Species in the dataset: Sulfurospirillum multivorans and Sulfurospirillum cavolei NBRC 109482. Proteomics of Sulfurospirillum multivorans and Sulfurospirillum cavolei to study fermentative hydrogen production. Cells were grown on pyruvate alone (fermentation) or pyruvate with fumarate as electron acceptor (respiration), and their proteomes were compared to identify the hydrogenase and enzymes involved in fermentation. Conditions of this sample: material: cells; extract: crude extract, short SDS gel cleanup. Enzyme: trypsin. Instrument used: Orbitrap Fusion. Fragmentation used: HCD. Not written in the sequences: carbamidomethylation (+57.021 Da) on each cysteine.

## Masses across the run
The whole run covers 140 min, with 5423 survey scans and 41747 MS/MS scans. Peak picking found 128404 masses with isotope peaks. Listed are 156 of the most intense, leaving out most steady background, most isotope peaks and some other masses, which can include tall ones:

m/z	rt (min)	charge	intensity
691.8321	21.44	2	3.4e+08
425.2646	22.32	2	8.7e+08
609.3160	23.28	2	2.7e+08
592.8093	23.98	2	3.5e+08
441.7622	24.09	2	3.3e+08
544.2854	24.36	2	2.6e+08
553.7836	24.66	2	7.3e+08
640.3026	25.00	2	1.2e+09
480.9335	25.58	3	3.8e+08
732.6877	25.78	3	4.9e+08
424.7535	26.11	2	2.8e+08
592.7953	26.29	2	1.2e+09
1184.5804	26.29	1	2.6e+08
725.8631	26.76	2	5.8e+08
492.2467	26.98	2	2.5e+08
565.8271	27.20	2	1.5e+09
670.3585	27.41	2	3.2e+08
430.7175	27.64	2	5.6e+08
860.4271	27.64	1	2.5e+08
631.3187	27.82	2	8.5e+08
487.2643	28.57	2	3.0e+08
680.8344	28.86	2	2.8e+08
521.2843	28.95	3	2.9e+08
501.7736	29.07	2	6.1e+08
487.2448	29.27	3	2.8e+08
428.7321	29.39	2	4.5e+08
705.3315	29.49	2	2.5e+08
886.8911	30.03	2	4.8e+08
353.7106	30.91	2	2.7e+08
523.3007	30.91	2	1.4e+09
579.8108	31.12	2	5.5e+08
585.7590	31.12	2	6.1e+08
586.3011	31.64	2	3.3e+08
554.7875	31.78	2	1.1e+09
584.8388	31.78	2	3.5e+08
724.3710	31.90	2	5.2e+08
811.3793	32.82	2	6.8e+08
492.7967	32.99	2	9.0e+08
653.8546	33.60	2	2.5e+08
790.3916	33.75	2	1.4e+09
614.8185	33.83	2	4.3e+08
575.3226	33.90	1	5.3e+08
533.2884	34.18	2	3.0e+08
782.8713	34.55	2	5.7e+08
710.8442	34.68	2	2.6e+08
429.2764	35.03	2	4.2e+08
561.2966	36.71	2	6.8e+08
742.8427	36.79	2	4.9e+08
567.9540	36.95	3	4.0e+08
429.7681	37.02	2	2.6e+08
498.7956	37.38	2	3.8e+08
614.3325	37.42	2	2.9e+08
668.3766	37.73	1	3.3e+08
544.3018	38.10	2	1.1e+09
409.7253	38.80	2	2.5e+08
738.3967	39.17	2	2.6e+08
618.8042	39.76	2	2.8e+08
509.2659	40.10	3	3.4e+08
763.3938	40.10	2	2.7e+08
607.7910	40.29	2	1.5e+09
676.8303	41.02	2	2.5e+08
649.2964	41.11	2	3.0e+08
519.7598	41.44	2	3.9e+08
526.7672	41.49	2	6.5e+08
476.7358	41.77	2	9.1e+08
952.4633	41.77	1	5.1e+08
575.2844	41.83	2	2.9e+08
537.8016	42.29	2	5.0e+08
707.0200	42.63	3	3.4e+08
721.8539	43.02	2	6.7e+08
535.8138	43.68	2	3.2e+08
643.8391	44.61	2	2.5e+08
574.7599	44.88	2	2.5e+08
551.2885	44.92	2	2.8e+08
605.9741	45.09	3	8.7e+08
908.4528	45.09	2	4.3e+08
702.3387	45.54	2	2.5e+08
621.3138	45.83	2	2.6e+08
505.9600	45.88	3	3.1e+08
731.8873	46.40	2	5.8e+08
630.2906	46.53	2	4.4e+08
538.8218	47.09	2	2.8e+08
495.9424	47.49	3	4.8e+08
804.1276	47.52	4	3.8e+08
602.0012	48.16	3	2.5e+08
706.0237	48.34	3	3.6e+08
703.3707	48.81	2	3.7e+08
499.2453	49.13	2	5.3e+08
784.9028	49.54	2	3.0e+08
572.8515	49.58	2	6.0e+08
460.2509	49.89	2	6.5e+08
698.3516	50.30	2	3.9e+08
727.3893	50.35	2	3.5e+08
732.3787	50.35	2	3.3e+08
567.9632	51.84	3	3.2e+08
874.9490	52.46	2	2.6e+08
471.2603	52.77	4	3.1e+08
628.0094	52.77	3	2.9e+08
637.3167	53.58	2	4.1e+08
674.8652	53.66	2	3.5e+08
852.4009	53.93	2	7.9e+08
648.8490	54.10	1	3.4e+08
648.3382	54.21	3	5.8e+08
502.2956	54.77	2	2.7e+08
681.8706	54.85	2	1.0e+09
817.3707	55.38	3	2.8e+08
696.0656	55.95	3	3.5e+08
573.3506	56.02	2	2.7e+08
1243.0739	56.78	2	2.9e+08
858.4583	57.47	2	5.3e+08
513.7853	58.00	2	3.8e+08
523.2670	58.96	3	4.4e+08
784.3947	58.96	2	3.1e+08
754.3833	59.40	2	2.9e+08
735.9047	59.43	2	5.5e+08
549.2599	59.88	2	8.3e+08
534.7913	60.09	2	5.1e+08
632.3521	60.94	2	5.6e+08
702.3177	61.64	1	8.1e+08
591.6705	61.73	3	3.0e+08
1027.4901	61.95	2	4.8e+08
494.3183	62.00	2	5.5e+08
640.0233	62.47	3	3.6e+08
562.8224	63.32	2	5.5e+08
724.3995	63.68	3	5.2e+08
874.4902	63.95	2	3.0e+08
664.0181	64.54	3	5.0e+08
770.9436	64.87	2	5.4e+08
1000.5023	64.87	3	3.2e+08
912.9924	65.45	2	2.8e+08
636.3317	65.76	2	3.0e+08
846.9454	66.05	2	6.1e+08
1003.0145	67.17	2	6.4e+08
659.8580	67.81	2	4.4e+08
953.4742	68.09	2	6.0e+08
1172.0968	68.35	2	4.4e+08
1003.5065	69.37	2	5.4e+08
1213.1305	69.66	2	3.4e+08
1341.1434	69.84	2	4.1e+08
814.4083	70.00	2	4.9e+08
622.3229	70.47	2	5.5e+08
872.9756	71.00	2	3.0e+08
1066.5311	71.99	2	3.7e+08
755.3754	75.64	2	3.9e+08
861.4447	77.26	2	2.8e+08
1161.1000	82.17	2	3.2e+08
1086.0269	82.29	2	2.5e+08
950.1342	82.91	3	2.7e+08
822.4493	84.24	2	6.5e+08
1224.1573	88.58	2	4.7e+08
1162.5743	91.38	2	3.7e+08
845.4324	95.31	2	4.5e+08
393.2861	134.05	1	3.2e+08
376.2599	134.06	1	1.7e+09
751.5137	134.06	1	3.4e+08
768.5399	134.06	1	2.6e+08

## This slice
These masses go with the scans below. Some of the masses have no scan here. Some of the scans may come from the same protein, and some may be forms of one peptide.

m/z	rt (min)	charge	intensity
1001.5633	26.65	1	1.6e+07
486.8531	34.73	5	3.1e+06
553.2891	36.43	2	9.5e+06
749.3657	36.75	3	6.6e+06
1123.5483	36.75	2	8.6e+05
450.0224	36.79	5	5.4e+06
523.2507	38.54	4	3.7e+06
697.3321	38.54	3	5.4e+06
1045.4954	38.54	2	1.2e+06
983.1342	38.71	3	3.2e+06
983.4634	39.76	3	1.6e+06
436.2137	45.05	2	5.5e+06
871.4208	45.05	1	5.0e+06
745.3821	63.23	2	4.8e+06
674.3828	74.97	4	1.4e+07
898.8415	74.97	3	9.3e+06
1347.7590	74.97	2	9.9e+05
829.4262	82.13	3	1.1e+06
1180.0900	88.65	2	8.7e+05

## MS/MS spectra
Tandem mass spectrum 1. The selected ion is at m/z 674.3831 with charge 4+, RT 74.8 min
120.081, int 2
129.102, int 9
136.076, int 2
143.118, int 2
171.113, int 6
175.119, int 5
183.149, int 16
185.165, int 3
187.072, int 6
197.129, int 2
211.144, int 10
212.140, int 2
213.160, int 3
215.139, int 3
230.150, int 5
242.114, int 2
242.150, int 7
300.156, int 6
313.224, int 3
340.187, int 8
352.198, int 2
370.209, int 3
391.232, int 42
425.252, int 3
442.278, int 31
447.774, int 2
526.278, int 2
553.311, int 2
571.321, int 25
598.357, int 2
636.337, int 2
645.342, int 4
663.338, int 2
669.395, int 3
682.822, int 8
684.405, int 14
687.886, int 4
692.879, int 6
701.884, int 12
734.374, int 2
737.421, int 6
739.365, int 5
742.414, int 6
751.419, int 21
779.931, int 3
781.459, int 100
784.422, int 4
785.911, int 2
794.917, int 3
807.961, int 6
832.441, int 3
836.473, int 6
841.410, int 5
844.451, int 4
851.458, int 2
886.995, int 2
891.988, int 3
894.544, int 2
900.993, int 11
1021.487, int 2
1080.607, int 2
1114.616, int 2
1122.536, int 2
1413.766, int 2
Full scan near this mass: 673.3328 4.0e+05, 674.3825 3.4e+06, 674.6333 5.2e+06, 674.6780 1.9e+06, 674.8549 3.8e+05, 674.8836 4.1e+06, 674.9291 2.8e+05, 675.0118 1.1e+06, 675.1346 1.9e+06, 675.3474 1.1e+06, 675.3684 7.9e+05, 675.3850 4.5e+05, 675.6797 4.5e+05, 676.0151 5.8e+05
Peptide call: GTTKPLADKFETIVIGEIPIEPAVR
Reliability: 99%
Explained peaks: 175.119 -> y1; 442.278 -> y4; 571.321 -> y5; 684.405 -> y6; 781.459 -> y7; 391.232 -> y7++; 894.544 -> y8; 447.774 -> y8++; 1080.607 -> y10; 737.421 -> y20+++; 598.357 -> b6; 669.395 -> b7; 784.422 -> b8; 645.342 -> b12++; 701.884 -> b13++; 751.419 -> b14++; 807.961 -> b15++; 836.473 -> b16++; 900.993 -> b17++; 425.252 -> y4-NH3; 553.311 -> y5-H2O; 242.114 -> b3-H2O; 370.209 -> b4-H2O; 636.337 -> b12-H2O++; 692.879 -> b13-H2O++; 742.414 -> b14-H2O++; 143.118 -> internal IG-CO; 171.113 -> internal IG; 183.149 -> internal PL-CO; 185.165 -> internal IV-CO; 187.072 -> internal AD; 197.129 -> internal TI-H2O; 211.144 -> internal PL; 212.140 -> internal TK-H2O; 213.160 -> internal IV; 215.139 -> internal TI; 230.150 -> internal TK; 300.156 -> internal LAD; 340.187 -> internal EIP; 120.081 -> F immonium

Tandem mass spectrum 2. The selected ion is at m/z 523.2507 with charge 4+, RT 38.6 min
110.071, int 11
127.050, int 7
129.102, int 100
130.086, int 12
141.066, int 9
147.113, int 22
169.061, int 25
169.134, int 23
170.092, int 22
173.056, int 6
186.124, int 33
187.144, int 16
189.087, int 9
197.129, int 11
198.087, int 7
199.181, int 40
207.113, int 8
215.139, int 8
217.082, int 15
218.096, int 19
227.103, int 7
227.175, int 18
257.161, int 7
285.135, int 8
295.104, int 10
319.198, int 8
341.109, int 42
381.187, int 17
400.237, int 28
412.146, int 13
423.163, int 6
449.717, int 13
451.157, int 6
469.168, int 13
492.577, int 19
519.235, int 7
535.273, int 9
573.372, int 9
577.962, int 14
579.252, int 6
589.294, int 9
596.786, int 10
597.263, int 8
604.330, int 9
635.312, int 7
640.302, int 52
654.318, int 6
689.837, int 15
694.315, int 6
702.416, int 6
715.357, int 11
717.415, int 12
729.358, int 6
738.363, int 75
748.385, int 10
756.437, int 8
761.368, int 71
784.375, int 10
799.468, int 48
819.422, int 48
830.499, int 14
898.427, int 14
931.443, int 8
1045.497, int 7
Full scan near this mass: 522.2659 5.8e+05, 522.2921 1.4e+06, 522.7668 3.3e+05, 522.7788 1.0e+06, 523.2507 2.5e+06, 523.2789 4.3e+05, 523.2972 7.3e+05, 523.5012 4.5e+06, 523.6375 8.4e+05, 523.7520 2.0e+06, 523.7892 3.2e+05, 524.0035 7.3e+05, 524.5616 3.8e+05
Peptide call: EGGDAGKPVSFFHPESETAK
Reliability: 99%
Explained peaks: 147.113 -> y1; 319.198 -> y3; 535.273 -> y5; 761.368 -> y7; 381.187 -> y7++; 640.302 -> y11++; 689.837 -> y12++; 738.363 -> y13++; 492.577 -> y13+++; 577.962 -> y16+++; 635.312 -> y18+++; 654.318 -> y19+++; 898.427 -> b10; 449.717 -> b10++; 1045.497 -> b11; 596.786 -> b12++; 129.102 -> y1-H2O; 130.086 -> y1-NH3; 729.358 -> y13-H2O++; 169.061 -> b2-H2O; 341.109 -> b4-H2O; 412.146 -> b5-H2O; 469.168 -> b6-H2O; 597.263 -> b7-H2O; 694.315 -> b8-H2O; 169.134 -> internal PV-CO; 173.056 -> internal GD; 186.124 -> internal GK; 189.087 -> internal ES-CO; 197.129 -> internal PV; 217.082 -> internal ES; 227.103 -> internal PE; 257.161 -> internal AGK; 285.135 -> internal FH; 519.235 -> internal SFFH; 715.357 -> internal PVSFFH; 110.071 -> H immonium

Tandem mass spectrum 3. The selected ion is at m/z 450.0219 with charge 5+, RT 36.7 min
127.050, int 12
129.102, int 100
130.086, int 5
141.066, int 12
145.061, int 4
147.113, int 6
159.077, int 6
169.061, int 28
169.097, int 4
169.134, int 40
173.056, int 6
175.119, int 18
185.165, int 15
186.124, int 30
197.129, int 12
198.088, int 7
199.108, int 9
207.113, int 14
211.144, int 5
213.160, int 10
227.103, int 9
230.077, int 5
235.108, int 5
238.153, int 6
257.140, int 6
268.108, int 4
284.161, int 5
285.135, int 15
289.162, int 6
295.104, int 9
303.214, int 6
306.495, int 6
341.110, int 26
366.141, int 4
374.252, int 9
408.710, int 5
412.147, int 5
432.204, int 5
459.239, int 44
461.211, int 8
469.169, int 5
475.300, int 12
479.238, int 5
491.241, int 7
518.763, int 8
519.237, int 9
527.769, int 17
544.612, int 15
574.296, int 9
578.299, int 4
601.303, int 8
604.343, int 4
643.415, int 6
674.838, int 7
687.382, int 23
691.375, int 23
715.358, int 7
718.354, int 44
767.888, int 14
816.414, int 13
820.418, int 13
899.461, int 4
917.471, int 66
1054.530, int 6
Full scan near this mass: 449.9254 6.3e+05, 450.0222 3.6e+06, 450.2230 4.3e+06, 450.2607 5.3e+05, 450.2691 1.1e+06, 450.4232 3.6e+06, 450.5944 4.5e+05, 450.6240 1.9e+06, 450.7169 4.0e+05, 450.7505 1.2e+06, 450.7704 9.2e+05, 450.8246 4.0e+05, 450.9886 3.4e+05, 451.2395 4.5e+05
Against scan 2, the neutral mass is about 156.10 Da heavier. Moved by the same mass, divided by the ion's charge: scan 2's y1 to 303.214 (y2 here), y3 to 475.300 (y4 here), y5 to 691.375 (y6 here), y7 to 917.471 (y8 here), y7++ to 459.239 (y8++ here).
Peptide call: EGGDAGKPVSFFHPESETAKR
Reliability: 99%
Explained peaks: 175.119 -> y1; 303.214 -> y2; 374.252 -> y3; 475.300 -> y4; 238.153 -> y4++; 604.343 -> y5; 691.375 -> y6; 820.418 -> y7; 917.471 -> y8; 459.239 -> y8++; 306.495 -> y8+++; 1054.530 -> y9; 527.769 -> y9++; 601.303 -> y10++; 674.838 -> y11++; 718.354 -> y12++; 479.238 -> y12+++; 767.888 -> y13++; 816.414 -> y14++; 544.612 -> y14+++; 899.461 -> y8-H2O; 518.763 -> y9-H2O++; 169.061 -> b2-H2O; 341.110 -> b4-H2O; 412.147 -> b5-H2O; 469.169 -> b6-H2O; 159.077 -> a2; 145.061 -> internal GD-CO; 169.134 -> internal PV-CO; 173.056 -> internal GD; 186.124 -> internal GK; 197.129 -> internal PV; 199.108 -> internal PE-CO; 207.113 -> internal SF-CO; 227.103 -> internal PE; 230.077 -> internal GGD; 235.108 -> internal SF; 257.140 -> internal FH-CO; 284.161 -> internal PVS; 285.135 -> internal FH; 432.204 -> internal FFH; 519.237 -> internal SFFH; 578.299 -> internal PVSFF; 715.358 -> internal PVSFFH

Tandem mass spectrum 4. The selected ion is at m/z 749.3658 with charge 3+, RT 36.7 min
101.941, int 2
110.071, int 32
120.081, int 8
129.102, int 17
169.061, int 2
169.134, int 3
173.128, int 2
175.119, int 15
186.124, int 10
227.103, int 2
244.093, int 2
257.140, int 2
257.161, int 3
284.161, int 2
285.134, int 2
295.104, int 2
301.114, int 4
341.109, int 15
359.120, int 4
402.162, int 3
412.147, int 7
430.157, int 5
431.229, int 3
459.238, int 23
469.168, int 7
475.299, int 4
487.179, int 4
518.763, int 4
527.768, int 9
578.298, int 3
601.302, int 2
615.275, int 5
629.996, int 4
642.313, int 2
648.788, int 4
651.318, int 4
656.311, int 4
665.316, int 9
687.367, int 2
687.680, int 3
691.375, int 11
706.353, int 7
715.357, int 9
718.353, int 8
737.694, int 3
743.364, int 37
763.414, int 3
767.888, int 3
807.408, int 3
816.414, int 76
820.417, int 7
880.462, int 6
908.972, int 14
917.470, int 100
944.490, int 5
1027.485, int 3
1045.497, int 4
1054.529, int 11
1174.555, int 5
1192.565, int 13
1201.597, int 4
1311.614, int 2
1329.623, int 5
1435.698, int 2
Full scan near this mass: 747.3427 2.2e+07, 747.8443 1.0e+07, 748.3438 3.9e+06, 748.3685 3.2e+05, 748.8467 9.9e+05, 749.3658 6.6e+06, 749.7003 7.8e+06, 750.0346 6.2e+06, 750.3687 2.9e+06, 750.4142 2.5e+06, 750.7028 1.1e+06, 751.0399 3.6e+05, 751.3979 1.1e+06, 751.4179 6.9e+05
Same neutral mass as scan 3, at another charge and at about the same time. The peaks in common include scan 3's y8, y8++, y9, y9++, y10++, y12++, y13++ and y14++.
Peptide call: EGGDAGKPVSFFHPESETAKR
Reliability: 99%
Explained peaks: 175.119 -> y1; 475.299 -> y4; 691.375 -> y6; 820.417 -> y7; 917.470 -> y8; 459.238 -> y8++; 1054.529 -> y9; 527.768 -> y9++; 1201.597 -> y10; 601.302 -> y10++; 1435.698 -> y12; 718.353 -> y12++; 767.888 -> y13++; 816.414 -> y14++; 880.462 -> y15++; 908.972 -> y16++; 944.490 -> y17++; 706.353 -> y20+++; 244.093 -> b3; 359.120 -> b4; 430.157 -> b5; 487.179 -> b6; 615.275 -> b7; 1045.497 -> b11; 1192.565 -> b12; 1329.623 -> b13; 665.316 -> b13++; 518.763 -> y9-H2O++; 807.408 -> y14-H2O++; 169.061 -> b2-H2O; 341.109 -> b4-H2O; 412.147 -> b5-H2O; 469.168 -> b6-H2O; 1027.485 -> b11-H2O; 1174.555 -> b12-H2O; 1311.614 -> b13-H2O; 656.311 -> b13-H2O++; 402.162 -> a5; 743.364 -> p-H2O+++; 186.124 -> internal GK; 227.103 -> internal PE; 257.140 -> internal FH-CO; 257.161 -> internal AGK; 284.161 -> internal PVS; 285.134 -> internal FH; 301.114 -> internal GGDA; 431.229 -> internal PVSF; 578.298 -> internal PVSFF; 715.357 -> internal PVSFFH; 110.071 -> H immonium; 120.081 -> F immonium

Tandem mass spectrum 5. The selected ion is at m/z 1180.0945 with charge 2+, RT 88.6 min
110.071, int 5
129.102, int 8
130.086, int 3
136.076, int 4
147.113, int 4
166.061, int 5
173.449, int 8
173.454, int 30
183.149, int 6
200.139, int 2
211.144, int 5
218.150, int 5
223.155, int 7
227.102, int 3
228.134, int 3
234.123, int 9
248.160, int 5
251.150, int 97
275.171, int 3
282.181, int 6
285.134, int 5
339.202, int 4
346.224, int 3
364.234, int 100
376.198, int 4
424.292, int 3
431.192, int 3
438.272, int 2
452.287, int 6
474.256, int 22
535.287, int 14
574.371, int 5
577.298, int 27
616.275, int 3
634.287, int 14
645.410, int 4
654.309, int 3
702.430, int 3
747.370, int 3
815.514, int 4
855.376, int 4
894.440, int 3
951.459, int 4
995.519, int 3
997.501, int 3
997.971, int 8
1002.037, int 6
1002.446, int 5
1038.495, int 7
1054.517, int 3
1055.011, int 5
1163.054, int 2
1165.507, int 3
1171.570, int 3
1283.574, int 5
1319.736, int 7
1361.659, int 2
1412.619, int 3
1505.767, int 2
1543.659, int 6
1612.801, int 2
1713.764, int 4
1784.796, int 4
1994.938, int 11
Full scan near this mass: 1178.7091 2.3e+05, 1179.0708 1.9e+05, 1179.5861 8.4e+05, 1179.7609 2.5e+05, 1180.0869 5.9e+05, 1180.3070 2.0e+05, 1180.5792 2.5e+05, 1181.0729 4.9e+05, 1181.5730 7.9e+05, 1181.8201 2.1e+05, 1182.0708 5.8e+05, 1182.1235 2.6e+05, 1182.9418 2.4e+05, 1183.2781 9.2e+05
Peptide call: LHIPIAGIMENMSGFICPETK isolated at M+1
Reliability: 99%
Explained peaks: 147.113 -> y1; 248.160 -> y2; 474.256 -> y4; 634.287 -> y5; 747.370 -> y6; 894.440 -> y7; 951.459 -> y8; 1038.495 -> y9; 1283.574 -> y11; 1412.619 -> y12; 1543.659 -> y13; 1713.764 -> y15; 1784.796 -> y16; 1994.938 -> y18; 997.971 -> y18++; 1054.517 -> y19++; 251.150 -> b2; 364.234 -> b3; 574.371 -> b5; 645.410 -> b6; 702.430 -> b7; 815.514 -> b8; 129.102 -> y1-H2O; 130.086 -> y1-NH3; 616.275 -> y5-H2O; 346.224 -> b3-H2O; 223.155 -> a2; 183.149 -> internal IP-CO; 211.144 -> internal IP; 227.102 -> internal PE; 282.181 -> internal PIA; 339.202 -> internal PIAG; 452.287 -> internal PIAGI; 110.071 -> H immonium; 1055.011 -> y19++ isotope

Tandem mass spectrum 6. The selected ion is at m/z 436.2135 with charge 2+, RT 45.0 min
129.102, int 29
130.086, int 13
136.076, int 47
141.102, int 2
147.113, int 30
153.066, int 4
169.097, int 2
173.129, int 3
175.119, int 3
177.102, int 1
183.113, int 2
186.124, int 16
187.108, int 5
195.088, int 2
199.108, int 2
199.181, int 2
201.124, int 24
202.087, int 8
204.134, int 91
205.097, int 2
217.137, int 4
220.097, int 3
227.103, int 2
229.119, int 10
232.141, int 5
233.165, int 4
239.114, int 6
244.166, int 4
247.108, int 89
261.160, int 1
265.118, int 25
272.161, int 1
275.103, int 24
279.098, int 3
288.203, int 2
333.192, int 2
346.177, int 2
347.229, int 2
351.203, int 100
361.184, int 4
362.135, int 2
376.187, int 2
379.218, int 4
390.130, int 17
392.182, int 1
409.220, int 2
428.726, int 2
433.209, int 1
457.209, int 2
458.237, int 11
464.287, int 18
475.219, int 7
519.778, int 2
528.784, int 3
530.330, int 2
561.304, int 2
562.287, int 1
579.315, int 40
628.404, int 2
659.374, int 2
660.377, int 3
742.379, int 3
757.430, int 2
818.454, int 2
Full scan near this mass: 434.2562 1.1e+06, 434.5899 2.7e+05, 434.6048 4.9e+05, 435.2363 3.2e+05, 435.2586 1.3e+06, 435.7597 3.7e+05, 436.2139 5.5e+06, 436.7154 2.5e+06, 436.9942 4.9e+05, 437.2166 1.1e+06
Peptide call: EYDIFGK
Reliability: 99%
Explained peaks: 147.113 -> y1; 204.134 -> y2; 351.203 -> y3; 464.287 -> y4; 579.315 -> y5; 742.379 -> y6; 129.102 -> y1-H2O; 130.086 -> y1-NH3; 186.124 -> y2-H2O; 187.108 -> y2-NH3; 333.192 -> y3-H2O; 561.304 -> y5-H2O; 562.287 -> y5-NH3; 275.103 -> b2-H2O; 390.130 -> b3-H2O; 265.118 -> a2; 177.102 -> internal FG-CO; 201.124 -> internal DI-CO; 205.097 -> internal FG; 229.119 -> internal DI; 233.165 -> internal IF-CO; 261.160 -> internal IF; 279.098 -> internal YD; 376.187 -> internal DIF; 392.182 -> internal YDI; 433.209 -> internal DIFG; 136.076 -> Y immonium

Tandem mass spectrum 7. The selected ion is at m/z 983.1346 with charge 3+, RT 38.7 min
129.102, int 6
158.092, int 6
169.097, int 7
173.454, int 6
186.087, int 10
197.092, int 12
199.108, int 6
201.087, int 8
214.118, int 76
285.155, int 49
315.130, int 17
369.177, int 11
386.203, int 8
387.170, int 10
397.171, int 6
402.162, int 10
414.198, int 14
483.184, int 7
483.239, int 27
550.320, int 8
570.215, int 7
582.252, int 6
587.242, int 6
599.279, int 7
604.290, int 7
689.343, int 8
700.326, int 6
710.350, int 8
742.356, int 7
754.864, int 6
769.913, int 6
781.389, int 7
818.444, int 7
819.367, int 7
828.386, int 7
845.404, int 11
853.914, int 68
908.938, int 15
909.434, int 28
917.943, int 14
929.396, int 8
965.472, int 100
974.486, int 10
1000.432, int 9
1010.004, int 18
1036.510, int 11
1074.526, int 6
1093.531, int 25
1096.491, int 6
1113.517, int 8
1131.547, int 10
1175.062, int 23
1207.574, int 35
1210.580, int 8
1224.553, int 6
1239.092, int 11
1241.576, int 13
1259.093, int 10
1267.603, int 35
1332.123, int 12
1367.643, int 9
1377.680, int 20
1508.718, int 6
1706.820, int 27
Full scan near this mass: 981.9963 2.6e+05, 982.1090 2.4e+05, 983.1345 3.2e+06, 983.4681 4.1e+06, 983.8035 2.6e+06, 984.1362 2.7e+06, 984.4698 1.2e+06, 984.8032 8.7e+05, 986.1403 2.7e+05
Peptide call: VNAEGGASNEAIQPTMGINGAPSACSSTKK
Reliability: 99%
Explained peaks: 550.320 -> y5; 710.350 -> y6; 781.389 -> y7; 965.472 -> y9; 483.239 -> y9++; 1036.510 -> y10; 1093.531 -> y11; 1207.574 -> y12; 604.290 -> y12++; 1377.680 -> y14; 689.343 -> y14++; 1508.718 -> y15; 754.864 -> y15++; 1706.820 -> y17; 853.914 -> y17++; 917.943 -> y18++; 974.486 -> y19++; 1010.004 -> y20++; 1074.526 -> y21++; 1131.547 -> y22++; 1175.062 -> y23++; 1210.580 -> y24++; 1239.092 -> y25++; 1267.603 -> y26++; 1332.123 -> y27++; 1367.643 -> y28++; 214.118 -> b2; 285.155 -> b3; 414.198 -> b4; 599.279 -> b7; 929.396 -> b10; 1000.432 -> b11; 1113.517 -> b12; 1241.576 -> b13; 129.102 -> y1-H2O; 845.404 -> y17-NH3++; 908.938 -> y18-H2O++; 909.434 -> y18-NH3++; 1259.093 -> y26-NH3++; 197.092 -> b2-NH3; 397.171 -> b4-NH3; 582.252 -> b7-NH3; 1096.491 -> b12-NH3; 1224.553 -> b13-NH3; 386.203 -> a4; 158.092 -> internal NA-CO; 169.097 -> internal AP; 186.087 -> internal NA; 199.108 -> internal PT; 201.087 -> internal AE; 315.130 -> internal NAE; 387.170 -> internal PTMG; 402.162 -> internal ASNE

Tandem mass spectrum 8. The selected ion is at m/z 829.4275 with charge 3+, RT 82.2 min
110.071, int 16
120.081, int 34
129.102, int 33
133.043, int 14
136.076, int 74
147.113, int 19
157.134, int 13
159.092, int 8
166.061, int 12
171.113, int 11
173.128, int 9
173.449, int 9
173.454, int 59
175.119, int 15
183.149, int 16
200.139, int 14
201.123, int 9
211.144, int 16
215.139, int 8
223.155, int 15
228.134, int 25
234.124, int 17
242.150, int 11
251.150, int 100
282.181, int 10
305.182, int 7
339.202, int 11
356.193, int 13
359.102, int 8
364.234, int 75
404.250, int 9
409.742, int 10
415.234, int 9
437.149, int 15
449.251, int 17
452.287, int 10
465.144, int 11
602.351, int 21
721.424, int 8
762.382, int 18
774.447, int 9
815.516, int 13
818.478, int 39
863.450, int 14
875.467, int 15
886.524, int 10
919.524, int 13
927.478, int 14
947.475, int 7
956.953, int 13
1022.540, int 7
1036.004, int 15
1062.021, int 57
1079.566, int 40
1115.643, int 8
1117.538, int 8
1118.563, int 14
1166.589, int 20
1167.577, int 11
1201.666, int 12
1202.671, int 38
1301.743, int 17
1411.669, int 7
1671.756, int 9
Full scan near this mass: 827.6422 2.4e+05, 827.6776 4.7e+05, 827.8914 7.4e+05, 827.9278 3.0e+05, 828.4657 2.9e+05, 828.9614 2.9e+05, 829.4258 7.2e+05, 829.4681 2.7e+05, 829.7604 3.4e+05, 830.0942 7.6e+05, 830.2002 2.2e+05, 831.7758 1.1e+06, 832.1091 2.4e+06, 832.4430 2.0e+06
Peptide call: LHIPIAGIMENMSGFICPETKK
Reliability: 99%
Explained peaks: 147.113 -> y1; 602.351 -> y5; 762.382 -> y6; 875.467 -> y7; 1022.540 -> y8; 1079.566 -> y9; 1166.589 -> y10; 1411.669 -> y12; 1671.756 -> y14; 956.953 -> y17++; 1062.021 -> y19++; 1118.563 -> y20++; 251.150 -> b2; 364.234 -> b3; 815.516 -> b8; 129.102 -> y1-H2O; 223.155 -> a2; 171.113 -> internal GI; 183.149 -> internal IP-CO; 211.144 -> internal IP; 242.150 -> internal IAG; 282.181 -> internal PIA; 339.202 -> internal PIAG; 452.287 -> internal PIAGI; 110.071 -> H immonium; 120.081 -> F immonium; 133.043 -> C(cam) immonium
Probably mixed in: GGLQVSDLILEVDGIK (2+), giving 228.134 -> b3; 356.193 -> b4; 886.524 -> y8; 1201.666 -> y11

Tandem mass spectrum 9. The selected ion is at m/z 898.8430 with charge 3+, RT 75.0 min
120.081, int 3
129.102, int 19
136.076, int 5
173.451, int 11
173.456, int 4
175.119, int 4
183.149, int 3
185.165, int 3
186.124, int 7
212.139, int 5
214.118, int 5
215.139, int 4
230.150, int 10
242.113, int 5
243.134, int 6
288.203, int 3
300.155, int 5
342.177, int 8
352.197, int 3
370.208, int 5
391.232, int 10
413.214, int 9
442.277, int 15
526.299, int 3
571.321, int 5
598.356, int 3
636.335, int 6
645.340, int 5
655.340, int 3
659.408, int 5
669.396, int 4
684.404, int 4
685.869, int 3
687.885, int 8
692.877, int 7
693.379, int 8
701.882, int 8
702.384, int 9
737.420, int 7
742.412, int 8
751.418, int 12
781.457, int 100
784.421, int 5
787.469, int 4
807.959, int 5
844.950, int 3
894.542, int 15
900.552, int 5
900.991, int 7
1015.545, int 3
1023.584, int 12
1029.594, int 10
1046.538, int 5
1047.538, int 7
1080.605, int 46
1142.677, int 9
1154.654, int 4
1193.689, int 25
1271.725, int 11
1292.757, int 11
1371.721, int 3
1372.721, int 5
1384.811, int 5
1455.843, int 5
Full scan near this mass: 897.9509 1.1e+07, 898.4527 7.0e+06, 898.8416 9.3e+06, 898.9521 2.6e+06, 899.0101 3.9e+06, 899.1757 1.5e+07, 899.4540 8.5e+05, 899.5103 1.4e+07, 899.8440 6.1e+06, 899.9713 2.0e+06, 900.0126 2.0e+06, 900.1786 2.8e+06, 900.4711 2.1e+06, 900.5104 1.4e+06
Same neutral mass as scan 1, in a different charge state and at about the same time. Recurring here: scan 1's y1, y4, y5, y6, y7, y7++, y8 and y10.
Peptide call: GTTKPLADKFETIVIGEIPIEPAVR
Reliability: 99%
Explained peaks: 175.119 -> y1; 442.277 -> y4; 571.321 -> y5; 684.404 -> y6; 781.457 -> y7; 391.232 -> y7++; 894.542 -> y8; 1023.584 -> y9; 1080.605 -> y10; 1193.689 -> y11; 1292.757 -> y12; 598.356 -> b6; 669.396 -> b7; 784.421 -> b8; 645.340 -> b12++; 701.882 -> b13++; 751.418 -> b14++; 807.959 -> b15++; 900.991 -> b17++; 242.113 -> b3-H2O; 370.208 -> b4-H2O; 636.335 -> b12-H2O++; 692.877 -> b13-H2O++; 742.412 -> b14-H2O++; 212.139 -> internal TK-H2O; 215.139 -> internal TI; 230.150 -> internal TK; 243.134 -> internal EI; 300.155 -> internal LAD; 120.081 -> F immonium; 693.379 -> b13-H2O++ isotope; 702.384 -> b13++ isotope

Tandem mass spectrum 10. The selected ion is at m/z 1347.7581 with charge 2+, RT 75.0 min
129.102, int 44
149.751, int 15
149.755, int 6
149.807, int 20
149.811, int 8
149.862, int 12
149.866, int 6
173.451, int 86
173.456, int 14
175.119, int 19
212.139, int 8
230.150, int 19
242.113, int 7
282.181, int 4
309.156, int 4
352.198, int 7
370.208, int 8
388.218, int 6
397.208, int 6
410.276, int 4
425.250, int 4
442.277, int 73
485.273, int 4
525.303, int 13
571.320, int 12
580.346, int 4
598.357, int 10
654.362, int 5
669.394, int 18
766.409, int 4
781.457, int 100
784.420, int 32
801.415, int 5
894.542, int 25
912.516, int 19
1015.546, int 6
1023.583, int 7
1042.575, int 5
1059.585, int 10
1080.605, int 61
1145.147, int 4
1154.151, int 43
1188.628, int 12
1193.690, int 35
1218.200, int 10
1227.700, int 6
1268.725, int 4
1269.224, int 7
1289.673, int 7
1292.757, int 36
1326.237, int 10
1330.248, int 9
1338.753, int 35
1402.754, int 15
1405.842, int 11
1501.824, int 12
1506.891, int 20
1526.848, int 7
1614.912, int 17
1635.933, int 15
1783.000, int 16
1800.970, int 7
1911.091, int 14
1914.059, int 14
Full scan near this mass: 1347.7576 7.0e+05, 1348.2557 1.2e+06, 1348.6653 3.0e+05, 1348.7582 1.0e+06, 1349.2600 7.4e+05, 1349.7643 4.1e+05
The same neutral mass as scan 1, at another charge and at about the same time. Shared peaks include scan 1's b7, b8, y1, y4, y5, y7, y8 and y10.
Peptide call: GTTKPLADKFETIVIGEIPIEPAVR
Reliability: 99%
Explained peaks: 175.119 -> y1; 442.277 -> y4; 571.320 -> y5; 781.457 -> y7; 894.542 -> y8; 1023.583 -> y9; 1080.605 -> y10; 1193.690 -> y11; 1292.757 -> y12; 1405.842 -> y13; 1506.891 -> y14; 1635.933 -> y15; 1783.000 -> y16; 1911.091 -> y17; 1154.151 -> y21++; 1218.200 -> y22++; 1268.725 -> y23++; 388.218 -> b4; 485.273 -> b5; 598.357 -> b6; 669.394 -> b7; 784.420 -> b8; 912.516 -> b9; 1059.585 -> b10; 1188.628 -> b11; 1289.673 -> b12; 1402.754 -> b13; 1501.824 -> b14; 1614.912 -> b15; 1800.970 -> b17; 1914.059 -> b18; 425.250 -> y4-NH3; 1145.147 -> y21-H2O++; 242.113 -> b3-H2O; 370.208 -> b4-H2O; 580.346 -> b6-H2O; 766.409 -> b8-H2O; 1338.753 -> p-H2O++; 212.139 -> internal TK-H2O; 230.150 -> internal TK; 282.181 -> internal PLA; 397.208 -> internal PLAD; 410.276 -> internal KPLA; 525.303 -> internal PLADK; 1269.224 -> y23++ isotope

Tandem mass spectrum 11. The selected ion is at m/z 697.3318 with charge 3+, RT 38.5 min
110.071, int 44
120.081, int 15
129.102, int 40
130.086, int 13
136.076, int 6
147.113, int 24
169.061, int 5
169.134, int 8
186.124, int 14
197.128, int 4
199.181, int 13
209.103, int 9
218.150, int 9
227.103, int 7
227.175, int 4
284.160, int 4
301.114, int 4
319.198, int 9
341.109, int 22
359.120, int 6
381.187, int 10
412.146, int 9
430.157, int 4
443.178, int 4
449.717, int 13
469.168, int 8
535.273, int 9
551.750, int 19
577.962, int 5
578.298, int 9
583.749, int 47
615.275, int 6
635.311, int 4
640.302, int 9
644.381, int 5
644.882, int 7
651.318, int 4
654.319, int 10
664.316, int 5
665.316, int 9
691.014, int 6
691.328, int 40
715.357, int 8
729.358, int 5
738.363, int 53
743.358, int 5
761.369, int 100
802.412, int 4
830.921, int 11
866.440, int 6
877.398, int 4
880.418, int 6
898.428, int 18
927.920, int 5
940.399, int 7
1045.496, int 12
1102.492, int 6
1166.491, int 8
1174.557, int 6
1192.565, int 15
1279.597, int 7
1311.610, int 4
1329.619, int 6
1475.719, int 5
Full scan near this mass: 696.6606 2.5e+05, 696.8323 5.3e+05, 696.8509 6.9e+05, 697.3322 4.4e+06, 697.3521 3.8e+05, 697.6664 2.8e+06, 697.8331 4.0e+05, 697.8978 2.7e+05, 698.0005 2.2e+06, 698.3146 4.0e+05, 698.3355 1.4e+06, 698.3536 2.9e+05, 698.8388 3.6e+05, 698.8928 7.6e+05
The same neutral mass as scan 2, in a different charge state and at about the same time. Recurring here: that scan's y3, y5, y7, y7++, y11++, y13++, y18+++ and y19+++.
Peptide call: EGGDAGKPVSFFHPESETAK
Reliability: 99%
Explained peaks: 147.113 -> y1; 218.150 -> y2; 319.198 -> y3; 535.273 -> y5; 664.316 -> y6; 761.369 -> y7; 381.187 -> y7++; 1279.597 -> y11; 640.302 -> y11++; 1475.719 -> y13; 738.363 -> y13++; 802.412 -> y14++; 830.921 -> y15++; 866.440 -> y16++; 635.311 -> y18+++; 654.319 -> y19+++; 359.120 -> b4; 430.157 -> b5; 615.275 -> b7; 898.428 -> b10; 449.717 -> b10++; 1045.496 -> b11; 1192.565 -> b12; 1329.619 -> b13; 665.316 -> b13++; 129.102 -> y1-H2O; 130.086 -> y1-NH3; 743.358 -> y7-H2O; 729.358 -> y13-H2O++; 169.061 -> b2-H2O; 341.109 -> b4-H2O; 412.146 -> b5-H2O; 469.168 -> b6-H2O; 880.418 -> b10-H2O; 1174.557 -> b12-H2O; 1311.610 -> b13-H2O; 877.398 -> b17-H2O++; 927.920 -> b18-H2O++; 691.328 -> p-H2O+++; 169.134 -> internal PV-CO; 186.124 -> internal GK; 197.128 -> internal PV; 227.103 -> internal PE; 284.160 -> internal PVS; 301.114 -> internal GGDA; 443.178 -> internal PESE; 578.298 -> internal PVSFF; 715.357 -> internal PVSFFH; 110.071 -> H immonium; 120.081 -> F immonium

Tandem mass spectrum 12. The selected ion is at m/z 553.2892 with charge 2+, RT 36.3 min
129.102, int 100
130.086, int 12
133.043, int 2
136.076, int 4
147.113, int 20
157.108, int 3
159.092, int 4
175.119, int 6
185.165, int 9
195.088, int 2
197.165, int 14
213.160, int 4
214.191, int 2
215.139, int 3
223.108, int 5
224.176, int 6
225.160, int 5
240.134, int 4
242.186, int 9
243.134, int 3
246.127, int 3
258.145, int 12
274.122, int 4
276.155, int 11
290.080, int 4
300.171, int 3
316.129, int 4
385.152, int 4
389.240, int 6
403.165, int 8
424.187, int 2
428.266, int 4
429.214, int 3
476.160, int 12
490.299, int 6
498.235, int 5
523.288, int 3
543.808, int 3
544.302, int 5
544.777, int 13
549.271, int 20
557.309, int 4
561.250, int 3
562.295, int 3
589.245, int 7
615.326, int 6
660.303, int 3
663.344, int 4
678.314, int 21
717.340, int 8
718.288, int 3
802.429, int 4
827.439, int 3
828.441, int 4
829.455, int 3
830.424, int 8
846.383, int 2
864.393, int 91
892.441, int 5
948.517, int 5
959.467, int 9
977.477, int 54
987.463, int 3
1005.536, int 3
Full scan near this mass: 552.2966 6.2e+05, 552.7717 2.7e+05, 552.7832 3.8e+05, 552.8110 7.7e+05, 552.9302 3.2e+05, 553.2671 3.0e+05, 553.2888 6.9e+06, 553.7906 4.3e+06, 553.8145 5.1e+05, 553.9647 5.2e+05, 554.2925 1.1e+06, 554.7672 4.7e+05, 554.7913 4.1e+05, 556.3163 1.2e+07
Peptide call: KLWECIEK
Reliability: 99%
Explained peaks: 147.113 -> y1; 276.155 -> y2; 389.240 -> y3; 549.271 -> y4; 678.314 -> y5; 864.393 -> y6; 977.477 -> y7; 242.186 -> b2; 428.266 -> b3; 557.309 -> b4; 717.340 -> b5; 830.424 -> b6; 959.467 -> b7; 129.102 -> y1-H2O; 130.086 -> y1-NH3; 258.145 -> y2-H2O; 660.303 -> y5-H2O; 846.383 -> y6-H2O; 424.187 -> y6-NH3++; 224.176 -> b2-H2O; 225.160 -> b2-NH3; 214.191 -> a2; 802.429 -> a6; 544.777 -> p-NH3++; 215.139 -> internal IE-CO; 243.134 -> internal IE; 246.127 -> internal CI-CO; 274.122 -> internal CI; 290.080 -> internal EC; 300.171 -> internal LW; 316.129 -> internal WE; 385.152 -> internal ECI-H2O; 403.165 -> internal ECI; 429.214 -> internal LWE; 476.160 -> internal WEC; 589.245 -> internal LWEC; 133.043 -> C(cam) immonium; 159.092 -> W immonium
Probably mixed in: RPVFDITTR (2+), giving 175.119 -> y1; 490.299 -> y4; 615.326 -> b5; 829.455 -> b7; 948.517 -> y8

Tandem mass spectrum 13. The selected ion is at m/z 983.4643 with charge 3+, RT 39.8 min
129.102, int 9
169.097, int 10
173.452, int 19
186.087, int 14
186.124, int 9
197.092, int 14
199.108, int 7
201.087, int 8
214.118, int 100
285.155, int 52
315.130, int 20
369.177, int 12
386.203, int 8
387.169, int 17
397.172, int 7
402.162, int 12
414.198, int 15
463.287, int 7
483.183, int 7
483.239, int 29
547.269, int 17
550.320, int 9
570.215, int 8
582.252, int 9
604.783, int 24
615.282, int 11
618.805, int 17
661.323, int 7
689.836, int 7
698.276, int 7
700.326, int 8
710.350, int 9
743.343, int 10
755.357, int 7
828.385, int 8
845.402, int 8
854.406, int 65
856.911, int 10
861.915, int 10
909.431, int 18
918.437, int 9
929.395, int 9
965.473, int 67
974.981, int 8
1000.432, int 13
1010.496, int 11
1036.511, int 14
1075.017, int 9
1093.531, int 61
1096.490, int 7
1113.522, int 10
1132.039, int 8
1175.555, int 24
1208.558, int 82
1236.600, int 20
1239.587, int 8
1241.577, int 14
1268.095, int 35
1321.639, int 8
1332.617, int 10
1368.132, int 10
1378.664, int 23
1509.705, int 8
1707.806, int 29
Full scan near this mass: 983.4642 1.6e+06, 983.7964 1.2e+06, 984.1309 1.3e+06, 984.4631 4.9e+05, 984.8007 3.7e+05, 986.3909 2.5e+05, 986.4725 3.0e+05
Relative to scan 7, this peptide measures about 0.99 Da heavier. Recurring here: scan 7's b12, b13, y5, y6, y9, y9++, y10 and y11. Moved by the same mass, divided by the ion's charge: scan 7's y12 to 1208.558, y12++ to 604.783, y14 to 1378.664, y14++ to 689.836, y15 to 1509.705.
Peptide call: VNAEGGASNEAIQPTMGIN(+0.98)GAPSACSSTKK
Reliability: 99%
Explained peaks: 463.287 -> y4; 550.320 -> y5; 710.350 -> y6; 965.473 -> y9; 483.239 -> y9++; 1036.511 -> y10; 1093.531 -> y11; 547.269 -> y11++; 1208.558 -> y12; 604.783 -> y12++; 1321.639 -> y13; 661.323 -> y13++; 1378.664 -> y14; 689.836 -> y14++; 1509.705 -> y15; 755.357 -> y15++; 1707.806 -> y17; 854.406 -> y17++; 918.437 -> y18++; 974.981 -> y19++; 1010.496 -> y20++; 1075.017 -> y21++; 1132.039 -> y22++; 1175.555 -> y23++; 1239.587 -> y25++; 1268.095 -> y26++; 1332.617 -> y27++; 1368.132 -> y28++; 214.118 -> b2; 285.155 -> b3; 414.198 -> b4; 929.395 -> b10; 1000.432 -> b11; 1113.522 -> b12; 1241.577 -> b13; 129.102 -> y1-H2O; 845.402 -> y17-H2O++; 909.431 -> y18-H2O++; 197.092 -> b2-NH3; 397.172 -> b4-NH3; 582.252 -> b7-NH3; 1096.490 -> b12-NH3; 186.124 -> a2; 386.203 -> a4; 169.097 -> internal AP; 186.087 -> internal NA; 199.108 -> internal PT; 201.087 -> internal AE; 315.130 -> internal NAE; 387.169 -> internal PTMG; 402.162 -> internal ASNE; 615.282 -> internal PTMGIN(+0.98)

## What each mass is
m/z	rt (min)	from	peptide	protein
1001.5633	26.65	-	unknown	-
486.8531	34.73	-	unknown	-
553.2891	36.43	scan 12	KLWECIEK	Iron-sulfur cluster carrier protein (A0AA86AQ77)
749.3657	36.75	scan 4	EGGDAGKPVSFFHPESETAKR	Iron-sulfur cluster carrier protein (A0AA86AQ77)
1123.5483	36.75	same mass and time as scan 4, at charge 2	EGGDAGKPVSFFHPESETAKR	Iron-sulfur cluster carrier protein (A0AA86AQ77)
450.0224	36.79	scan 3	EGGDAGKPVSFFHPESETAKR	Iron-sulfur cluster carrier protein (A0AA86AQ77)
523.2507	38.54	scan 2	EGGDAGKPVSFFHPESETAK	Iron-sulfur cluster carrier protein (A0AA86AQ77)
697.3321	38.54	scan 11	EGGDAGKPVSFFHPESETAK	Iron-sulfur cluster carrier protein (A0AA86AQ77)
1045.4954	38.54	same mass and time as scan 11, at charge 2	EGGDAGKPVSFFHPESETAK	Iron-sulfur cluster carrier protein (A0AA86AQ77)
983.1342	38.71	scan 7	VNAEGGASNEAIQPTMGINGAPSACSSTKK	Iron-sulfur cluster carrier protein (A0AA86AQ77)
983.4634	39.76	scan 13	VNAEGGASNEAIQPTMGIN(+0.98)GAPSACSSTKK	Iron-sulfur cluster carrier protein (A0AA86AQ77)
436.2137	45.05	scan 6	EYDIFGK	Iron-sulfur cluster carrier protein (A0AA86AQ77)
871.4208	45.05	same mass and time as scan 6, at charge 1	EYDIFGK	Iron-sulfur cluster carrier protein (A0AA86AQ77)
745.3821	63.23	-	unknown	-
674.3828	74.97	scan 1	GTTKPLADKFETIVIGEIPIEPAVR	Iron-sulfur cluster carrier protein (A0AA86AQ77)
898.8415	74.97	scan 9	GTTKPLADKFETIVIGEIPIEPAVR	Iron-sulfur cluster carrier protein (A0AA86AQ77)
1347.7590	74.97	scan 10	GTTKPLADKFETIVIGEIPIEPAVR	Iron-sulfur cluster carrier protein (A0AA86AQ77)
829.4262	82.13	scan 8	LHIPIAGIMENMSGFICPETKK	Iron-sulfur cluster carrier protein (A0AA86AQ77)
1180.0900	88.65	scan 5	LHIPIAGIMENMSGFICPETK isolated at M+1	Iron-sulfur cluster carrier protein (A0AA86AQ77)

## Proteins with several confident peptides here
- Scans 1, 2, 3, 4, 5, 6, 7, 8, 9, 10, 11, 12 and 13: 8 peptides of Iron-sulfur cluster carrier protein (SMUL_2402, A0AA86AQ77). These scans cover residues 258-332 and 339-376 of its 376 residues.